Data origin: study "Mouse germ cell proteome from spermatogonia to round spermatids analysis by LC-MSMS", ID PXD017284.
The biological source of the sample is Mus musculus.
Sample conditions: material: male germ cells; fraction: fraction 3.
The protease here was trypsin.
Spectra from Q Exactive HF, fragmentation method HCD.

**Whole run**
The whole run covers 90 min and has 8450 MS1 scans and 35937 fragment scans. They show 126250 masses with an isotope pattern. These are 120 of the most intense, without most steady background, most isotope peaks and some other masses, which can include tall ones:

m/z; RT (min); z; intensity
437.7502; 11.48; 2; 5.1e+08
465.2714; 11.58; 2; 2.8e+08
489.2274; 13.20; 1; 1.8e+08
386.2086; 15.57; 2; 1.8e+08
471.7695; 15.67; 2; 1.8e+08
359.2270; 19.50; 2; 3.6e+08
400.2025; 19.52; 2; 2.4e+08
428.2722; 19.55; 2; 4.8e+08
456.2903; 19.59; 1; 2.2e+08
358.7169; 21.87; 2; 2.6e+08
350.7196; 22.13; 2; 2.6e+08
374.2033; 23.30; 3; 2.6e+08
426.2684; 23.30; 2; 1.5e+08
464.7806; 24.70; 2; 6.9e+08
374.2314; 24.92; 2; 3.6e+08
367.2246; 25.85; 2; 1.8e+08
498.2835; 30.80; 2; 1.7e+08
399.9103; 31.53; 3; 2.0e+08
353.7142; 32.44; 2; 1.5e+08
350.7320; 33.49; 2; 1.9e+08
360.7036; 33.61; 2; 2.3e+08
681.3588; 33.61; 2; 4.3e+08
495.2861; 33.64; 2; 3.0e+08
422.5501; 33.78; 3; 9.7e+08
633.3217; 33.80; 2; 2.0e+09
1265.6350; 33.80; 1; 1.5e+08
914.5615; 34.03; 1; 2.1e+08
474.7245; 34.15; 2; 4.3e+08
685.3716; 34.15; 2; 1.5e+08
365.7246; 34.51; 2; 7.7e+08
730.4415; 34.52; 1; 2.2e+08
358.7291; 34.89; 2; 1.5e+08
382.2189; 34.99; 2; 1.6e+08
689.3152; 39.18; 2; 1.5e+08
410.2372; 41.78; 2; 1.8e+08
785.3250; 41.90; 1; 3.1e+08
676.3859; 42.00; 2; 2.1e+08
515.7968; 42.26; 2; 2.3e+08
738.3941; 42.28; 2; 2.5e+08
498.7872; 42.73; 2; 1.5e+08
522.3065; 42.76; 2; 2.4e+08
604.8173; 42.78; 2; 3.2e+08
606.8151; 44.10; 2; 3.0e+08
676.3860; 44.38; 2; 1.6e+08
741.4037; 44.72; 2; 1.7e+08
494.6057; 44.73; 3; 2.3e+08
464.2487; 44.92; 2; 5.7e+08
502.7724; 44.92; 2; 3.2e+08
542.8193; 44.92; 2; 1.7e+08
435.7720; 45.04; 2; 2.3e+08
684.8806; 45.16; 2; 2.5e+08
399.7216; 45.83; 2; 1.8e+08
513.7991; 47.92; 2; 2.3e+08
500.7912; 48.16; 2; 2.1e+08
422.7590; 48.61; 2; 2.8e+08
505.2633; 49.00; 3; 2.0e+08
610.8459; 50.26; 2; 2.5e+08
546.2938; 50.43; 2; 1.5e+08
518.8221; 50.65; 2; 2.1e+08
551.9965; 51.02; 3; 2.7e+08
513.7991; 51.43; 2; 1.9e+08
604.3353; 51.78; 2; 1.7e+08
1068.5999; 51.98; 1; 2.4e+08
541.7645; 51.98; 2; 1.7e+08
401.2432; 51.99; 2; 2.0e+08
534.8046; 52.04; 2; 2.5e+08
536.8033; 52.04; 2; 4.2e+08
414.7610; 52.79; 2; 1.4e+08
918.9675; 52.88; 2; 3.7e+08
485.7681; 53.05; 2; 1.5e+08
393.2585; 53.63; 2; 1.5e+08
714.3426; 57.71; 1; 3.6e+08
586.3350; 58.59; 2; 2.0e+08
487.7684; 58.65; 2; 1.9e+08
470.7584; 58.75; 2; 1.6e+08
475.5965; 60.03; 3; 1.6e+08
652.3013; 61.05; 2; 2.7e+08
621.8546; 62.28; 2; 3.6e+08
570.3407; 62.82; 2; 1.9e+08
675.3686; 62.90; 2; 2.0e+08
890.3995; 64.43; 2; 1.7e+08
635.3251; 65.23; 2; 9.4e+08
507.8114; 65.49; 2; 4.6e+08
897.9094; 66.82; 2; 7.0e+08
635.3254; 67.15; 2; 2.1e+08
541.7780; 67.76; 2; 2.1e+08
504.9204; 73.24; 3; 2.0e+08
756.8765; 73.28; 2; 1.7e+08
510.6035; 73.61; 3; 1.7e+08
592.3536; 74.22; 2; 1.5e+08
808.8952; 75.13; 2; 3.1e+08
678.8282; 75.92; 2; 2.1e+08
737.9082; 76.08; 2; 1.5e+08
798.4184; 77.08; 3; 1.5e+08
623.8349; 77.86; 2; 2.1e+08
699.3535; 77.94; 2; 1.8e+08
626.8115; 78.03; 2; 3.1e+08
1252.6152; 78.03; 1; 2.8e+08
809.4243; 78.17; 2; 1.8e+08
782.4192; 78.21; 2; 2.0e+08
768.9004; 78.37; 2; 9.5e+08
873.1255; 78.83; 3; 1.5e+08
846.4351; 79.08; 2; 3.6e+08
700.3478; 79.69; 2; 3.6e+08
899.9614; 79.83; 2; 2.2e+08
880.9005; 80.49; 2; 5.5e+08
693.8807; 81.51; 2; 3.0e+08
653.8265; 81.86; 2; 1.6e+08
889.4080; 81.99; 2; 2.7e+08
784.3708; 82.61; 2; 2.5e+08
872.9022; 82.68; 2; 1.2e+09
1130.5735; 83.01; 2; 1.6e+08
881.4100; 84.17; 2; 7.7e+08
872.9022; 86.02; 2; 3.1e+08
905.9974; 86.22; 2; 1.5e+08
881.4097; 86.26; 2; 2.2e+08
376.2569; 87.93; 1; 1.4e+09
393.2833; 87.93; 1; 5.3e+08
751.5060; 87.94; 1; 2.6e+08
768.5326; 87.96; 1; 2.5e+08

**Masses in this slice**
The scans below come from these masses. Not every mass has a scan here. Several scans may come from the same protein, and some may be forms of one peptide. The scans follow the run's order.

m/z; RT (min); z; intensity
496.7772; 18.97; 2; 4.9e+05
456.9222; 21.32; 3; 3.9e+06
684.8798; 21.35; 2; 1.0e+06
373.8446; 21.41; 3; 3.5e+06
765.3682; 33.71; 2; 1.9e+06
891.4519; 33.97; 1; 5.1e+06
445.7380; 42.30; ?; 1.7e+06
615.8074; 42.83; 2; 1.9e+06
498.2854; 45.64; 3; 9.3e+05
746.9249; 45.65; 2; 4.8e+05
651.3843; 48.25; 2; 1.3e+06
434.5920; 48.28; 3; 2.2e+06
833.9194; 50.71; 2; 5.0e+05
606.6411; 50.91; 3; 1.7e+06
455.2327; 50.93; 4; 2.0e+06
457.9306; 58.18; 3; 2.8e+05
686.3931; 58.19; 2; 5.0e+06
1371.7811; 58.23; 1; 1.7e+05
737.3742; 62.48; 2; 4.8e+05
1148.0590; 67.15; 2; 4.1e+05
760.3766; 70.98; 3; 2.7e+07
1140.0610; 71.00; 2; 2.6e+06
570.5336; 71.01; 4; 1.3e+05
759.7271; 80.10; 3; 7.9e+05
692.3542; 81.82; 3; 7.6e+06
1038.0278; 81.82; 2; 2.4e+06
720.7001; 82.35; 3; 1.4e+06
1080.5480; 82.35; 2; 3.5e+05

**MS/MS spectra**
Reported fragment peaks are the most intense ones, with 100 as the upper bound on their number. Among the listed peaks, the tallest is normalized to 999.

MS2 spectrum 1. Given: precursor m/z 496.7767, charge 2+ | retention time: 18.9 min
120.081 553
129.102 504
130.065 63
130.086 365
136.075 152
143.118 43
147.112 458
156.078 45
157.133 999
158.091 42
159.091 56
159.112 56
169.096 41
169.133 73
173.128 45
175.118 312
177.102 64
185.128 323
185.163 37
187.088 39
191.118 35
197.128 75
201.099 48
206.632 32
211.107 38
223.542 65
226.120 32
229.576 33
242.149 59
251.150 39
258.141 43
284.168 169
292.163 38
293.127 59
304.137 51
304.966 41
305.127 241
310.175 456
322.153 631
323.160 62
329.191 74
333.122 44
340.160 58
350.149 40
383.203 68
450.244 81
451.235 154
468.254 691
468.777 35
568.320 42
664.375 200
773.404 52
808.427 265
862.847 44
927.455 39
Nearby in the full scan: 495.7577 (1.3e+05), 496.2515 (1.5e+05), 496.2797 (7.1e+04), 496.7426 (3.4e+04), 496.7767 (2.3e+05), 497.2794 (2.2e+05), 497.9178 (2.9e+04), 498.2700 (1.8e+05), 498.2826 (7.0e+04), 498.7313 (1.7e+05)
First choice: AIGSPVPSHK
Certainty: confident, 99%
Identified fragments:
| m/z | ion |
|---|---|
| 157.133 | a2 |
| 468.254 | y4 |
| 129.102 | y1-H2O |
| 147.112 | y1 |
| 130.086 | y1-NH3 |
| 185.128 | b2 |
| 808.427 | y8 |
| 664.375 | y6 |
| 284.168 | y2 |
| 450.244 | y4-H2O |
| 197.128 | internal-PV |
| 169.133 | internal-PV-CO |
| 242.149 | b3 |
| 258.141 | internal-IGS |

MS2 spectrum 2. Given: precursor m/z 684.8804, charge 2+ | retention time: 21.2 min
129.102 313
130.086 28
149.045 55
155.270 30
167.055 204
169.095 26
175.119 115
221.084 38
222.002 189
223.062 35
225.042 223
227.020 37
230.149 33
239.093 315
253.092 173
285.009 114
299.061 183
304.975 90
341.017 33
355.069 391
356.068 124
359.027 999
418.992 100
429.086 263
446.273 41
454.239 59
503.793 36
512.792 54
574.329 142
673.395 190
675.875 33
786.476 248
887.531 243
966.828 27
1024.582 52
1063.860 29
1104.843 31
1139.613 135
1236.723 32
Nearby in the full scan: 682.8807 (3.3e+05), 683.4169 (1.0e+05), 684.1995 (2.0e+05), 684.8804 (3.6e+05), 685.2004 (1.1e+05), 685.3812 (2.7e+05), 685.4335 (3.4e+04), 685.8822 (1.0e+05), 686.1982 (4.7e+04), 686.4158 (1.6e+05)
First choice: TKDHTLVQTVAR
Certainty: confident, 99%
Identified fragments:
| m/z | ion |
|---|---|
| 786.476 | y7 |
| 887.531 | y8 |
| 673.395 | y6 |
| 574.329 | y5 |
| 1139.613 | y10 |
| 175.119 | y1 |
| 512.792 | y9++ |
| 1024.582 | y9 |
| 446.273 | y4 |
| 503.793 | y9-H2O++ |
| 675.875 | prec-H2O++ |
| 230.149 | b2 |

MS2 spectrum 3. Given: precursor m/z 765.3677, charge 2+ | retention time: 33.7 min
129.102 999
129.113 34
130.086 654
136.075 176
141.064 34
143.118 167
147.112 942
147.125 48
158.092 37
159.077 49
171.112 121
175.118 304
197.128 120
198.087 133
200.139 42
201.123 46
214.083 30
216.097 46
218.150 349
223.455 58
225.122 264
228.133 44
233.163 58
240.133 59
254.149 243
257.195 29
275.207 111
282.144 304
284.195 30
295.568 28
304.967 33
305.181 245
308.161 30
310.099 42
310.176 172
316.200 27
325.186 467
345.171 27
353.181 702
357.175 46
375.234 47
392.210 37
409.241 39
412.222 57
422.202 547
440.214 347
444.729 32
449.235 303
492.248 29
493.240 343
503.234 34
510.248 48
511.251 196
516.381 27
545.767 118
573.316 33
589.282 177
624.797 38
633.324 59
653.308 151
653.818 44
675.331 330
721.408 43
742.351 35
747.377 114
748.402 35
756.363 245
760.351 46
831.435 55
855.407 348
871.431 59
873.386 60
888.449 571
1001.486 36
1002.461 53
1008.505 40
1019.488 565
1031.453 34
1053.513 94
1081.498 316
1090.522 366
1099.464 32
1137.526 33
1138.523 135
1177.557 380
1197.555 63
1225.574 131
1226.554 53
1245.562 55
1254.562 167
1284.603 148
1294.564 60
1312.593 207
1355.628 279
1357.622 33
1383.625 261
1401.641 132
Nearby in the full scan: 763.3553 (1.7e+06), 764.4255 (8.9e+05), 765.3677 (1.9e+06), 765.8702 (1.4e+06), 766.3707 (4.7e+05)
First choice: [Gln->pyro-Glu]-QLGASAMGRPEGSSAK
Certainty: confident, 99%
Identified fragments:
| m/z | ion |
|---|---|
| 129.102 | y1-H2O |
| 147.112 | y1 |
| 353.181 | b4 |
| 130.086 | y1-NH3 |
| 888.449 | y9 |
| 1019.488 | y10 |
| 422.202 | b5-H2O |
| 325.186 | a4 |
| 1177.557 | y12 |
| 1090.522 | y11 |
| 218.150 | y2 |
| 855.407 | b9 |
| 440.214 | b5 |
| 493.240 | b6-H2O |
| 675.331 | y7 |
| 1081.498 | b11 |
| 282.144 | b3 |
| 449.235 | y5 |
| 1355.628 | a15 |
| 225.122 | b2 |
| 1383.625 | b15 |
| 305.181 | y3 |
| 756.363 | prec-H2O++ |
| 254.149 | a3 |
| 1312.593 | b14 |
| 511.251 | b6 |
| 589.282 | y12++ |
| 143.118 | internal-LG-CO |
| 653.308 | y14++ |
| 1284.603 | a14 |
| 1138.523 | b12 |
| 198.087 | internal-GAS-H2O |
| 1225.574 | b13 |
| 171.112 | internal-LG |
| 197.128 | a2 |
| 545.767 | y11++ |
| 1053.513 | a11 |
| 1294.564 | b14-H2O |
| 871.431 | y9-NH3 |
| 831.435 | y8 |
| 1002.461 | y10-NH3 |
| 159.077 | internal-AS |
| 510.248 | y10++ |
| 201.123 | y2-NH3 |
| 216.097 | internal-GAS |
| 200.139 | y2-H2O |
| 624.797 | y13++ |
| 392.210 | y4 |
| 1001.486 | y10-H2O |
| 129.113 | imm R |
| 141.064 | internal-AS-H2O |
| 444.729 | y9++ |
| 345.171 | internal-MGR |

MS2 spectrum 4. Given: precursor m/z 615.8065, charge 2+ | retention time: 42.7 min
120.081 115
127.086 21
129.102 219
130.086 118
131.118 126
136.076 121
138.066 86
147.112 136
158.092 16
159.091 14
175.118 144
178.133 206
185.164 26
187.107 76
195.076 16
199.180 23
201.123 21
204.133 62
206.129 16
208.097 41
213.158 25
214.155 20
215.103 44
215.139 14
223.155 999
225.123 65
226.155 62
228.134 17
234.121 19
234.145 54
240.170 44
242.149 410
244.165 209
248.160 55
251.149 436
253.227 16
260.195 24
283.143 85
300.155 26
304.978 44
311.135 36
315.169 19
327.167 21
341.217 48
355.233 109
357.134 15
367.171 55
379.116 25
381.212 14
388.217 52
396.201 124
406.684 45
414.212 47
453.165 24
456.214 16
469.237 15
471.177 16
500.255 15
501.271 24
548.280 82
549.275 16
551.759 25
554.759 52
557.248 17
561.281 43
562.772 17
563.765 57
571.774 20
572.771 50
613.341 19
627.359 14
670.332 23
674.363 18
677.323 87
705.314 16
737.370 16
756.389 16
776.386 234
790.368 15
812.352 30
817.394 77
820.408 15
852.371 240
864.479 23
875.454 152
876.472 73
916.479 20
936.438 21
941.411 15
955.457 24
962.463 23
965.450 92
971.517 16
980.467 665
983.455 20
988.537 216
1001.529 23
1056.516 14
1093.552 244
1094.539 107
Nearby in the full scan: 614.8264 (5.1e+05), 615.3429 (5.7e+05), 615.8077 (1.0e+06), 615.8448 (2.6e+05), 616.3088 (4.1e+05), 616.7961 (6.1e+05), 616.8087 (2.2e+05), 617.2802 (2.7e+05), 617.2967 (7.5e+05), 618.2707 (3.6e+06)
First choice: HIYFITGETK with a sodium ion in place of a proton (+21.982 Da) (unlocalised)
Certainty: fairly confident, 90%
Identified fragments:
| m/z | ion |
|---|---|
| 223.155 | a2 |
| 980.467 | y8 |
| 251.149 | b2 |
| 1093.552 | y9 |
| 129.102 | y1-H2O |
| 147.112 | y1 |
| 396.201 | b3-H2O |
| 136.076 | imm Y |
| 130.086 | y1-NH3 |
| 120.081 | imm F |
| 965.450 | b8-H2O |
| 248.160 | y2 |
| 414.212 | b3 |
| 561.281 | b4 |
| 955.457 | a8 |
| 670.332 | y6 |
| 962.463 | y8-H2O |
| 983.455 | b8 |
| 674.363 | b5 |
| 557.248 | y5 |
| 215.139 | internal-IT |

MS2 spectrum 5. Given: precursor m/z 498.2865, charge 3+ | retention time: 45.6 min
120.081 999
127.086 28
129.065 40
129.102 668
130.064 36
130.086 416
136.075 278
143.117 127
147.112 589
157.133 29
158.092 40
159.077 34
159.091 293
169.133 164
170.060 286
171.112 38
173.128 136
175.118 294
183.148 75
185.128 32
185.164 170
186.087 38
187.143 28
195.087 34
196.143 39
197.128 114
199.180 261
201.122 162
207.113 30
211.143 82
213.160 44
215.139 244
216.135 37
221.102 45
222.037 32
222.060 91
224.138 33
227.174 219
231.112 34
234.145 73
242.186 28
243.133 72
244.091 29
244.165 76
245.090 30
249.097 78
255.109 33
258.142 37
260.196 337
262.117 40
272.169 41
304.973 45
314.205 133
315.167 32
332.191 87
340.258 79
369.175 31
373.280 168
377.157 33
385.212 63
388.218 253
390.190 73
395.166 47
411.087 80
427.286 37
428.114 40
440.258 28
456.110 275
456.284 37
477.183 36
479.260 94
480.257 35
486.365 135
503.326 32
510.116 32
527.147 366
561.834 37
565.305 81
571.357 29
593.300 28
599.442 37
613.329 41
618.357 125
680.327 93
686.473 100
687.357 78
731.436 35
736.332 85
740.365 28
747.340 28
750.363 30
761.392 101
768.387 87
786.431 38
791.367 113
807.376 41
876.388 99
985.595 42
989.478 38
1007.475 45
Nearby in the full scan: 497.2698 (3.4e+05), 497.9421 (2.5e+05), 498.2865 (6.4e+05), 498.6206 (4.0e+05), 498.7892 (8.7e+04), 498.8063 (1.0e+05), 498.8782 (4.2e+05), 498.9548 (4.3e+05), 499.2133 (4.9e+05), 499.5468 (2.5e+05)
First choice: LEQHGGNASLIIIK
Certainty: confident, 99%
Identified fragments:
| m/z | ion |
|---|---|
| 129.102 | y1-H2O |
| 147.112 | y1 |
| 130.086 | y1-NH3 |
| 260.196 | y2 |
| 215.139 | a2 |
| 373.280 | y3 |
| 486.365 | y4 |
| 314.205 | internal-SLI |
| 686.473 | y6 |
| 876.388 | b9-H2O |
| 736.332 | b7 |
| 340.258 | internal-LII |
| 243.133 | b2 |
| 395.166 | internal-EQH |
| 1007.475 | b10 |
| 985.595 | y10 |
| 807.376 | b8 |
| 989.478 | b10-H2O |
| 427.286 | y8-H2O++ |
| 456.284 | y9-NH3++ |
| 561.834 | y11++ |
| 599.442 | y5 |
| 377.157 | internal-EQH-H2O |
| 187.143 | y3++ |
| 242.186 | y2-H2O |

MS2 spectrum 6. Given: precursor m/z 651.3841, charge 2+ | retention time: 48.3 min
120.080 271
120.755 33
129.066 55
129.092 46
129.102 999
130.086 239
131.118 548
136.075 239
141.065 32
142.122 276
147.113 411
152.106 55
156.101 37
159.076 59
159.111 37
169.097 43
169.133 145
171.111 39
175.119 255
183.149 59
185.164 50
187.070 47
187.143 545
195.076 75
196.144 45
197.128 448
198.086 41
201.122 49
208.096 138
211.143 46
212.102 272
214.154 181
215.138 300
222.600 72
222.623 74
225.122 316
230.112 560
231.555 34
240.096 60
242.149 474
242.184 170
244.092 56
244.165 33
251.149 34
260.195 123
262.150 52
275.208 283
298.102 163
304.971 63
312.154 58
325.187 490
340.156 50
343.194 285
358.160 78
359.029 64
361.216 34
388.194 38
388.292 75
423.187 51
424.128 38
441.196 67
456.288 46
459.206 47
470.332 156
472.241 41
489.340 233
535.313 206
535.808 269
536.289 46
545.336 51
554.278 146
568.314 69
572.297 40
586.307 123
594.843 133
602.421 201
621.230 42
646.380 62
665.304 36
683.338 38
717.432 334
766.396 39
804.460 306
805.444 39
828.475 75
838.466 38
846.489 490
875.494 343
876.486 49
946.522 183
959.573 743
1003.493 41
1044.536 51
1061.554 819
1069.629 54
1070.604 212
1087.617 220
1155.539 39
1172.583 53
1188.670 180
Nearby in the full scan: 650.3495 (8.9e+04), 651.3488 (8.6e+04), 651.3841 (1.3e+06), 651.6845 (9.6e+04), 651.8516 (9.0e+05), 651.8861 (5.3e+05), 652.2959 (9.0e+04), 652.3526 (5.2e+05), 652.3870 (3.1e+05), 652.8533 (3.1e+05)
First choice: ITQLEDLTLKK
Certainty: confident, 99%
Identified fragments:
| m/z | ion |
|---|---|
| 129.102 | y1-H2O |
| 959.573 | y8 |
| 187.143 | a2 |
| 846.489 | y7 |
| 325.187 | b3-H2O |
| 197.128 | b2-H2O |
| 147.113 | y1 |
| 215.138 | b2 |
| 343.194 | b3 |
| 275.208 | y2 |
| 535.808 | y9-NH3++ |
| 130.086 | y1-NH3 |
| 489.340 | y4 |
| 1087.617 | y9 |
| 1070.604 | y9-NH3 |
| 535.313 | y9-H2O++ |
| 602.421 | y5 |
| 1188.670 | y10 |
| 594.843 | y10++ |
| 358.160 | internal-LED |
| 388.292 | y3 |
| 828.475 | y7-H2O |
| 1069.629 | y9-H2O |
| 459.206 | internal-EDLT |
| 456.288 | b4 |
| 472.241 | internal-TQLE |

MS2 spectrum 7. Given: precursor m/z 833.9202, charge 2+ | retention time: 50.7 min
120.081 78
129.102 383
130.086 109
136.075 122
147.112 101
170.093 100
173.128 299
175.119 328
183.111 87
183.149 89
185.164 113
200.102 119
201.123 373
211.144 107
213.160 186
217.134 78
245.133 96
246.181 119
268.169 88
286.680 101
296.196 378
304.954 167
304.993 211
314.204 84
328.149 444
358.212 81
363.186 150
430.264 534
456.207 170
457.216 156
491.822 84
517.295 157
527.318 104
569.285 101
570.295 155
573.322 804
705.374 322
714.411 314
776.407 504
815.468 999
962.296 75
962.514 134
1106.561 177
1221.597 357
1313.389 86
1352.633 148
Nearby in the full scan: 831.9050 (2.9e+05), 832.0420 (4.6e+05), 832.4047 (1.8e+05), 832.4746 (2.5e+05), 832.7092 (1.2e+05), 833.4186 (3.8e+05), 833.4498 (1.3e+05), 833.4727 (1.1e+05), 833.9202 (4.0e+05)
First choice: ISIMN[Deamidated]GSSVASTSPSVK picked at isotope +1
Certainty: fairly confident, 90%
Identified fragments:
| m/z | ion |
|---|---|
| 430.264 | y4 |
| 776.407 | y8 |
| 129.102 | y1-H2O |
| 296.196 | b3-H2O |
| 201.123 | b2 |
| 1221.597 | y13 |
| 705.374 | y7 |
| 173.128 | a2 |
| 1106.561 | y12 |
| 517.295 | y5 |
| 1352.633 | y14 |
| 962.514 | y10 |
| 246.181 | y2 |
| 130.086 | y1-NH3 |
| 147.112 | y1 |
| 183.111 | b2-H2O |
| 314.204 | b3 |

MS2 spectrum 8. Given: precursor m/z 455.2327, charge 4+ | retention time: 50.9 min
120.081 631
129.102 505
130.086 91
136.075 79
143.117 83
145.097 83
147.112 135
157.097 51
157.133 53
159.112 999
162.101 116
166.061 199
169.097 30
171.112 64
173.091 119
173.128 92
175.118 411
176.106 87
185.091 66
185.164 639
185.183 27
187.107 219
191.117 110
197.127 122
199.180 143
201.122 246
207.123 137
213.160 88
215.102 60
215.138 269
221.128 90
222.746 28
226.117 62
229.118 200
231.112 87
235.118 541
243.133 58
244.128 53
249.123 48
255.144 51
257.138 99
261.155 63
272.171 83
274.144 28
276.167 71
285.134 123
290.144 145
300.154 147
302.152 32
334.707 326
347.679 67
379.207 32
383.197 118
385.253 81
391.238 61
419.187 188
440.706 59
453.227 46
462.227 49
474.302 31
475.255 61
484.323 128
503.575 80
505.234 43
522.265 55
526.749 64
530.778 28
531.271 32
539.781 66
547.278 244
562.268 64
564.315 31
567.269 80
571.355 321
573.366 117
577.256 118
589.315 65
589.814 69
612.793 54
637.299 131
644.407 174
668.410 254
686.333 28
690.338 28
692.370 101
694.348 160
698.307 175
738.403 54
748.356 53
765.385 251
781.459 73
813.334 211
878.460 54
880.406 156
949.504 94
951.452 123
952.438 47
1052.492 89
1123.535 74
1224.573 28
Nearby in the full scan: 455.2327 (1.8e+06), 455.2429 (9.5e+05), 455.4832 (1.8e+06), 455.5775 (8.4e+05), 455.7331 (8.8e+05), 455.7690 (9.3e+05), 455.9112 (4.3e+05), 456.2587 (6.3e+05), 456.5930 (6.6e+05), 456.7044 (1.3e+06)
First choice: VIPHFTATADAFKEDR
Certainty: confident, 99%
Identified fragments:
| m/z | ion |
|---|---|
| 185.164 | a2 |
| 120.081 | imm F |
| 175.118 | y1 |
| 215.138 | b4-H2O++ |
| 765.385 | y6 |
| 547.278 | y4 |
| 419.187 | y3 |
| 694.348 | y5 |
| 880.406 | y7 |
| 290.144 | y2 |
| 951.452 | y8 |
| 383.197 | y6++ |
| 1052.492 | y9 |
| 213.160 | b2 |
| 503.575 | y13+++ |
| 1123.535 | y10 |
| 347.679 | y5++ |
| 562.268 | y10++ |
| 526.749 | y9++ |
| 226.117 | internal-ATA-H2O |
| 440.706 | y7++ |
| 612.793 | y11++ |
| 244.128 | internal-ATA |
| 748.356 | y6-NH3 |
| 1224.573 | y11 |
| 274.144 | y4++ |
| 686.333 | y12++ |

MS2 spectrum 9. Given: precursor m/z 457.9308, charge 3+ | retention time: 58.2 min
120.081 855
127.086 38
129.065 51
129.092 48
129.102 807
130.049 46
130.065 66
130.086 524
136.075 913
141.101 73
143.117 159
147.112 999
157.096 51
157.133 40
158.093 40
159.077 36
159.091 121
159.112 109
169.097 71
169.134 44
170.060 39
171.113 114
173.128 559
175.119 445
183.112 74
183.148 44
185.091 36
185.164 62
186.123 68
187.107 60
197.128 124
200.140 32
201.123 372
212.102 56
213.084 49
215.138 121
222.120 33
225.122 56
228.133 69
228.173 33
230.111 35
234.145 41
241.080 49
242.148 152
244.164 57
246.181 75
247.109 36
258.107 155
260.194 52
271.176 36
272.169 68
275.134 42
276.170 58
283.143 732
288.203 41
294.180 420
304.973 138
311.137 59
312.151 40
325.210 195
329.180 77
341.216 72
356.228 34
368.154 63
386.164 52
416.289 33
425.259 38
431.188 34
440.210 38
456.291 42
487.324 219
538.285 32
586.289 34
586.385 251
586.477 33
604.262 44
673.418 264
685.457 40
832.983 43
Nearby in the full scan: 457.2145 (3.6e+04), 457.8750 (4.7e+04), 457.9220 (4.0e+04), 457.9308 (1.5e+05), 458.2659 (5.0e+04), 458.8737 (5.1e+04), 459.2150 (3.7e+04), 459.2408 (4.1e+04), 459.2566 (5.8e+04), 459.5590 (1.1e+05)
First choice: TVQEQLSVLQVK
Certainty: confident, 99%
Identified fragments:
| m/z | ion |
|---|---|
| 147.112 | y1 |
| 129.102 | y1-H2O |
| 173.128 | a2 |
| 130.086 | y1-NH3 |
| 201.123 | b2 |
| 673.418 | y6 |
| 586.385 | y5 |
| 487.324 | y4 |
| 329.180 | b3 |
| 246.181 | y2 |
| 183.112 | b2-H2O |
| 341.216 | internal-VLQ |
| 368.154 | internal-QEQ-H2O |
| 244.164 | y4++ |
| 386.164 | internal-QEQ |
| 312.151 | b3-NH3 |
| 440.210 | b4-H2O |
| 356.228 | y3-H2O |
| 586.289 | b5 |

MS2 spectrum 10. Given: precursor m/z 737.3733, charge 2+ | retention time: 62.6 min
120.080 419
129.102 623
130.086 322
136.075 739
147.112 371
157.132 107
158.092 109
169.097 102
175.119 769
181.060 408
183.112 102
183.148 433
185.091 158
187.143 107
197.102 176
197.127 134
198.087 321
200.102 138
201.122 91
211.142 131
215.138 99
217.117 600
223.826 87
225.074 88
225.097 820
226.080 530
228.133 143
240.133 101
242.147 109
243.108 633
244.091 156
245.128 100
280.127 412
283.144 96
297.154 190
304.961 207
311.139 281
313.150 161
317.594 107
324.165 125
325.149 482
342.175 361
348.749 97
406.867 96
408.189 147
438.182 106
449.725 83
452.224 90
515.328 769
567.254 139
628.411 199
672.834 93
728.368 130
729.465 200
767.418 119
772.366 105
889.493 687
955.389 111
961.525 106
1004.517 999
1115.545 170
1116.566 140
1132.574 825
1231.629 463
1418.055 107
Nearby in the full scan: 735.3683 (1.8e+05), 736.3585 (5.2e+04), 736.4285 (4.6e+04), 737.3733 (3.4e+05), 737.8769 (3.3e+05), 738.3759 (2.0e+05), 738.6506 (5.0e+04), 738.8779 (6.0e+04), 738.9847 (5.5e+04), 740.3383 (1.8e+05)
First choice: QNVQDC[Carbamidomethyl]TLGGLLR
Certainty: confident, 99%
Identified fragments:
| m/z | ion |
|---|---|
| 1004.517 | y9 |
| 1132.574 | y10 |
| 225.097 | b2-H2O |
| 175.119 | y1 |
| 515.328 | y5 |
| 889.493 | y8 |
| 243.108 | b2 |
| 226.080 | b2-NH3 |
| 325.149 | b3-NH3 |
| 1231.629 | y11 |
| 342.175 | b3 |
| 729.465 | y7 |
| 628.411 | y6 |
| 1115.545 | y10-NH3 |
| 244.091 | internal-QD |
| 228.133 | internal-VQ |
| 567.254 | b5-H2O |
| 197.127 | internal-TL-H2O |
| 728.368 | prec-H2O++ |
| 324.165 | b3-H2O |
| 158.092 | y1-NH3 |
| 187.143 | internal-TL-CO |
| 215.138 | internal-TL |
| 452.224 | b4-H2O |

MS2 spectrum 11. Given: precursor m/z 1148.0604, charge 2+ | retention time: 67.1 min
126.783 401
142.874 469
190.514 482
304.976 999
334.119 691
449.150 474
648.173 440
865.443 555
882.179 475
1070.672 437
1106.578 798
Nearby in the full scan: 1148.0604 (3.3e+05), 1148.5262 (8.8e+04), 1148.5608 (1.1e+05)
First choice: M[Oxidation]WDLNSNQAIQIAQHDAPVK
Certainty: tentative, 60%
Identified fragments:
| m/z | ion |
|---|---|
| 1106.578 | y10 |
| 334.119 | b2 |
| 865.443 | y8 |
| 449.150 | b3 |

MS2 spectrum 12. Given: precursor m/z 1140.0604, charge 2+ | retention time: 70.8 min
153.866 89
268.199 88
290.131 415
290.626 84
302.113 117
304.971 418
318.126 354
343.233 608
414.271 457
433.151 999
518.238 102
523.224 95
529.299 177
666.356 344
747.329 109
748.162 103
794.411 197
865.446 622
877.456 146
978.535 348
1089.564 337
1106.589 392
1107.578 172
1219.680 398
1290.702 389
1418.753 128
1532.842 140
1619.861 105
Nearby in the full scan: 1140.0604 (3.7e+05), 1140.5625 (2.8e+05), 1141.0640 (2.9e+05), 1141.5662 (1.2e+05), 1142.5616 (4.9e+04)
First choice: MWDLNSNQAIQIAQHDAPVK
Certainty: confident, 99%
Identified fragments:
| m/z | ion |
|---|---|
| 433.151 | b3 |
| 865.446 | y8 |
| 343.233 | y3 |
| 414.271 | y4 |
| 290.131 | a2 |
| 1219.680 | y11 |
| 1106.589 | y10 |
| 1290.702 | y12 |
| 318.126 | b2 |
| 978.535 | y9 |
| 666.356 | y6 |
| 1089.564 | y10-NH3 |
| 794.411 | y7 |
| 529.299 | y5 |
| 1532.842 | y14 |
| 1418.753 | y13 |
| 302.113 | internal-WD |
| 1619.861 | y15 |

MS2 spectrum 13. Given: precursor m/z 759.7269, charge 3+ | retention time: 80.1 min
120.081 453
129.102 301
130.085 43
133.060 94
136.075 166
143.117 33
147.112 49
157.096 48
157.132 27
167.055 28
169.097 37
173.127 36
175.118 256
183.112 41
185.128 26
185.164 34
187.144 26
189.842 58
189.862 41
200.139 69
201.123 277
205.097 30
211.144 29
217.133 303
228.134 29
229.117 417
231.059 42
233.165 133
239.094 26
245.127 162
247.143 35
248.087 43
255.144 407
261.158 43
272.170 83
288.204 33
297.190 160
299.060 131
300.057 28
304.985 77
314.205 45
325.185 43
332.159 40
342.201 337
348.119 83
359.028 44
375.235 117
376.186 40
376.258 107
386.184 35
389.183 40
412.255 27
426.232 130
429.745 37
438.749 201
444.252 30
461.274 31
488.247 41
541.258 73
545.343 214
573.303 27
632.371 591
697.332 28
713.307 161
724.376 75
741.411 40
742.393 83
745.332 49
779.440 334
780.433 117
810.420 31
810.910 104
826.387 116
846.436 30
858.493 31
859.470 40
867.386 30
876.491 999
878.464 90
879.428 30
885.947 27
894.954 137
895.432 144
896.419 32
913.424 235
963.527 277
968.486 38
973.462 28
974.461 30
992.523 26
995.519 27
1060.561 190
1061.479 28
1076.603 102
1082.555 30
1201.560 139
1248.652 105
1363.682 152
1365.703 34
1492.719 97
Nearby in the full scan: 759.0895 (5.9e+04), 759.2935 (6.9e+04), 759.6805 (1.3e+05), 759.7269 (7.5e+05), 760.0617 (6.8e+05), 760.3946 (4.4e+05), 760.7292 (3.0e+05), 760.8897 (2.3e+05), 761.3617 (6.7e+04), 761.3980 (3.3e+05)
First choice: IDIFPAKEN[Deamidated]GDLSPFSGISLR
Certainty: confident, 99%
Identified fragments:
| m/z | ion |
|---|---|
| 876.491 | y8 |
| 632.371 | y6 |
| 120.081 | imm F |
| 229.117 | b2 |
| 342.201 | b3 |
| 779.440 | y7 |
| 217.133 | internal-FP-CO |
| 963.527 | y9 |
| 201.123 | a2 |
| 175.118 | y1 |
| 545.343 | y5 |
| 438.749 | y8++ |
| 245.127 | internal-FP |
| 297.190 | internal-PAK |
| 1363.682 | y13 |
| 895.432 | b17++ |
| 1201.560 | b11 |
| 894.954 | y17++ |
| 233.165 | internal-IF-CO |
| 426.232 | internal-PAKE |
| 375.235 | y3 |
| 1248.652 | y12 |
| 810.910 | y15++ |
| 1076.603 | y10 |
| 1492.719 | y14 |
| 541.258 | internal-PAKEN[Deamidated] |
| 200.139 | internal-AK |
| 314.205 | a3 |
| 261.158 | internal-IF |
| 376.186 | internal-DIF |
| 332.159 | internal-SPF |
| 859.470 | y8-NH3 |
| 389.183 | internal-PFSG |
| 968.486 | y18++ |
| 169.097 | internal-PA |
| 429.745 | y8-H2O++ |
| 288.204 | y2 |
| 1082.555 | y20++ |
| 846.436 | y16++ |
| 885.947 | y17-H2O++ |

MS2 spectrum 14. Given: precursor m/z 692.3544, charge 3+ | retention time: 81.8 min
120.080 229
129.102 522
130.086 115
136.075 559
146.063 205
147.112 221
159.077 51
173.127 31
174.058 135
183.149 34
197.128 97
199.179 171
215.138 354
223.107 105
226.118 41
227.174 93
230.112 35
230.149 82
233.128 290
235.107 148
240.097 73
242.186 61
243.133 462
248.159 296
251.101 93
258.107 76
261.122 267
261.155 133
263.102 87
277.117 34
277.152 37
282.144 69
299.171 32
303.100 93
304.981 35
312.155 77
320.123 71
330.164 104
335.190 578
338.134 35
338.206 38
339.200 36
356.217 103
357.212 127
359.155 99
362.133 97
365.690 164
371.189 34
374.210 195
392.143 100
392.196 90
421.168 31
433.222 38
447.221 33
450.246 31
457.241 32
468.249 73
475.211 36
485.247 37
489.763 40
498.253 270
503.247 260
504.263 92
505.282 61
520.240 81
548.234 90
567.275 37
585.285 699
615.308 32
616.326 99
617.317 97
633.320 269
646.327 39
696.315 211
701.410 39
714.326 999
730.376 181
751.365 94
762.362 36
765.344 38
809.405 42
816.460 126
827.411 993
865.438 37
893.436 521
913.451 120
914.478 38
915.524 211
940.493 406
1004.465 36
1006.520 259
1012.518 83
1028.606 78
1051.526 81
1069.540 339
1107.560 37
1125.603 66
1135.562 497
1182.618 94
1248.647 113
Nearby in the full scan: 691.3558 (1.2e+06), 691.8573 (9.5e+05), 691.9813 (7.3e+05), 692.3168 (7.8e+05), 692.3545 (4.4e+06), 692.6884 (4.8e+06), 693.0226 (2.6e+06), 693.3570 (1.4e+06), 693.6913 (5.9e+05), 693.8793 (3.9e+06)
First choice: LKDFEPYLEILESYSTK
Certainty: confident, 99%
Identified fragments:
| m/z | ion |
|---|---|
| 714.326 | y6 |
| 827.411 | y7 |
| 585.285 | y5 |
| 335.190 | y3 |
| 136.075 | imm Y |
| 129.102 | y1-H2O |
| 893.436 | b7 |
| 1135.562 | b9 |
| 243.133 | internal-LE |
| 940.493 | y8 |
| 215.138 | internal-LE-CO |
| 1069.540 | y9 |
| 248.159 | y2 |
| 233.128 | internal-PY-CO |
| 498.253 | y4 |
| 633.320 | b5 |
| 261.122 | internal-PY |
| 503.247 | internal-EPYL |
| 1006.520 | b8 |
| 120.080 | imm F |
| 147.112 | y1 |
| 696.315 | y6-H2O |
| 730.376 | b6 |
| 199.179 | internal-IL-CO |
| 365.690 | b6++ |
| 235.107 | internal-DF-CO |
| 357.212 | b3 |
| 130.086 | y1-NH3 |
| 1248.647 | b10 |
| 223.107 | internal-SY-CO |
| 330.164 | internal-LES |
| 356.217 | internal-LEI |
| 392.143 | internal-DFE |
| 1182.618 | y10 |
| 251.101 | internal-SY |
| 227.174 | internal-IL |
| 263.102 | internal-DF |
| 230.149 | y2-H2O |
| 1051.526 | y9-H2O |
| 520.240 | internal-KDFE |
| 312.155 | internal-LES-H2O |
| 320.123 | internal-SYS-H2O |
| 242.186 | b2 |
| 809.405 | y7-H2O |
| 338.206 | internal-LEI-H2O |
| 277.152 | internal-YL |
| 865.438 | a7 |
| 567.275 | y5-H2O |
| 1107.560 | a9 |
| 339.200 | b3-H2O |
| 338.134 | internal-SYS |
| 277.117 | internal-FE |
| 447.221 | b7++ |
| 615.308 | b5-H2O |

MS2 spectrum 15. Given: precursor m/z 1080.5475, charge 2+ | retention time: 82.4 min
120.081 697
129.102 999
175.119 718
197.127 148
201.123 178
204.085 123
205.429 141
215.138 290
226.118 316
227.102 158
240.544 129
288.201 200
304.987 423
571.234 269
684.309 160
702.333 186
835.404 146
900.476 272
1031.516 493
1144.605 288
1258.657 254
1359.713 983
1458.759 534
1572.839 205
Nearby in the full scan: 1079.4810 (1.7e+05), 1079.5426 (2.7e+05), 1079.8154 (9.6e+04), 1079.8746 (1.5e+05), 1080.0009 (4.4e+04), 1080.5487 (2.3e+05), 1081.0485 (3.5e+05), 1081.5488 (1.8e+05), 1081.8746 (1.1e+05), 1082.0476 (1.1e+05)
First choice: ESDKELVTNLMNQIQELR
Certainty: fairly confident, 90%
Identified fragments:
| m/z | ion |
|---|---|
| 1359.713 | y11 |
| 175.119 | y1 |
| 1458.759 | y12 |
| 1031.516 | y8 |
| 1144.605 | y9 |
| 900.476 | y7 |
| 571.234 | b5-H2O |
| 1258.657 | y10 |
| 288.201 | y2 |
| 702.333 | b6 |
| 201.123 | internal-VT |
| 684.309 | b6-H2O |

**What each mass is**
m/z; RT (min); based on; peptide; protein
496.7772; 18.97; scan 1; AIGSPVPSHK; Ankrd31
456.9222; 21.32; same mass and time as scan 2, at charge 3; TKDHTLVQTVAR; Rrp1b
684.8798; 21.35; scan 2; TKDHTLVQTVAR; Rrp1b
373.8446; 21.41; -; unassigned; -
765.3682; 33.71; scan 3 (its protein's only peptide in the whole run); [Gln->pyro-Glu]-QLGASAMGRPEGSSAK; Ttc39b (rests on one peptide)
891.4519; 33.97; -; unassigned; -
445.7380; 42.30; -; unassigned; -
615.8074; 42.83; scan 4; HIYFITGETK plus a sodium ion in place of a proton (+21.982 Da), site not determined; Hsp90aa1
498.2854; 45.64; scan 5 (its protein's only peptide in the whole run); LEQHGGNASLIIIK; Pacrgl (rests on one peptide)
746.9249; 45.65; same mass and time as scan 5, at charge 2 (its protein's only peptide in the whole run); LEQHGGNASLIIIK; Pacrgl (rests on one peptide)
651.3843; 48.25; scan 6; ITQLEDLTLKK; Kif15
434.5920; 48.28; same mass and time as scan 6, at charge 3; ITQLEDLTLKK; Kif15
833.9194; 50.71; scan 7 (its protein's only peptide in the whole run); ISIMN[Deamidated]GSSVASTSPSVK picked at isotope +1; Paip2b (rests on one peptide)
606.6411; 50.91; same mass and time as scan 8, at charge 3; VIPHFTATADAFKEDR; Pdia5
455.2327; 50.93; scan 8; VIPHFTATADAFKEDR; Pdia5
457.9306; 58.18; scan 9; TVQEQLSVLQVK; Kif15
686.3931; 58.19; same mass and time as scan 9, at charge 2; TVQEQLSVLQVK; Kif15
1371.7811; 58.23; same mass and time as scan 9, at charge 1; TVQEQLSVLQVK; Kif15
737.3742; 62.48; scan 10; QNVQDC[Carbamidomethyl]TLGGLLR; Ankrd31
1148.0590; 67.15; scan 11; M[Oxidation]WDLNSNQAIQIAQHDAPVK (uncertain); Rae1, if the peptide is right
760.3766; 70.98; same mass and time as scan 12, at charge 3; MWDLNSNQAIQIAQHDAPVK; Rae1
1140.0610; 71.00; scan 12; MWDLNSNQAIQIAQHDAPVK; Rae1
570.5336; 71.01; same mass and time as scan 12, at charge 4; MWDLNSNQAIQIAQHDAPVK; Rae1
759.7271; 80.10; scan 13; IDIFPAKEN[Deamidated]GDLSPFSGISLR; Plcg1
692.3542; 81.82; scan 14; LKDFEPYLEILESYSTK; Sgpl1
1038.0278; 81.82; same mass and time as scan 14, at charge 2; LKDFEPYLEILESYSTK; Sgpl1
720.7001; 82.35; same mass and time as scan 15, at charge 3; ESDKELVTNLMNQIQELR; Kif15
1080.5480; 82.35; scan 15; ESDKELVTNLMNQIQELR; Kif15

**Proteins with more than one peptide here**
- Scans 1 and 10: 2 peptides of Ankyrin repeat domain-containing protein 31 (Ankrd31, A0A140LI88). These scans cover residues 1318-1327 and 1532-1544 of its 1857 residues.
- Scans 6, 9 and 15: 3 peptides of Kinesin-like protein KIF15 (Kif15, Q6P9L6). These scans cover residues 439-449, 721-732 and 978-995 of its 1387 residues.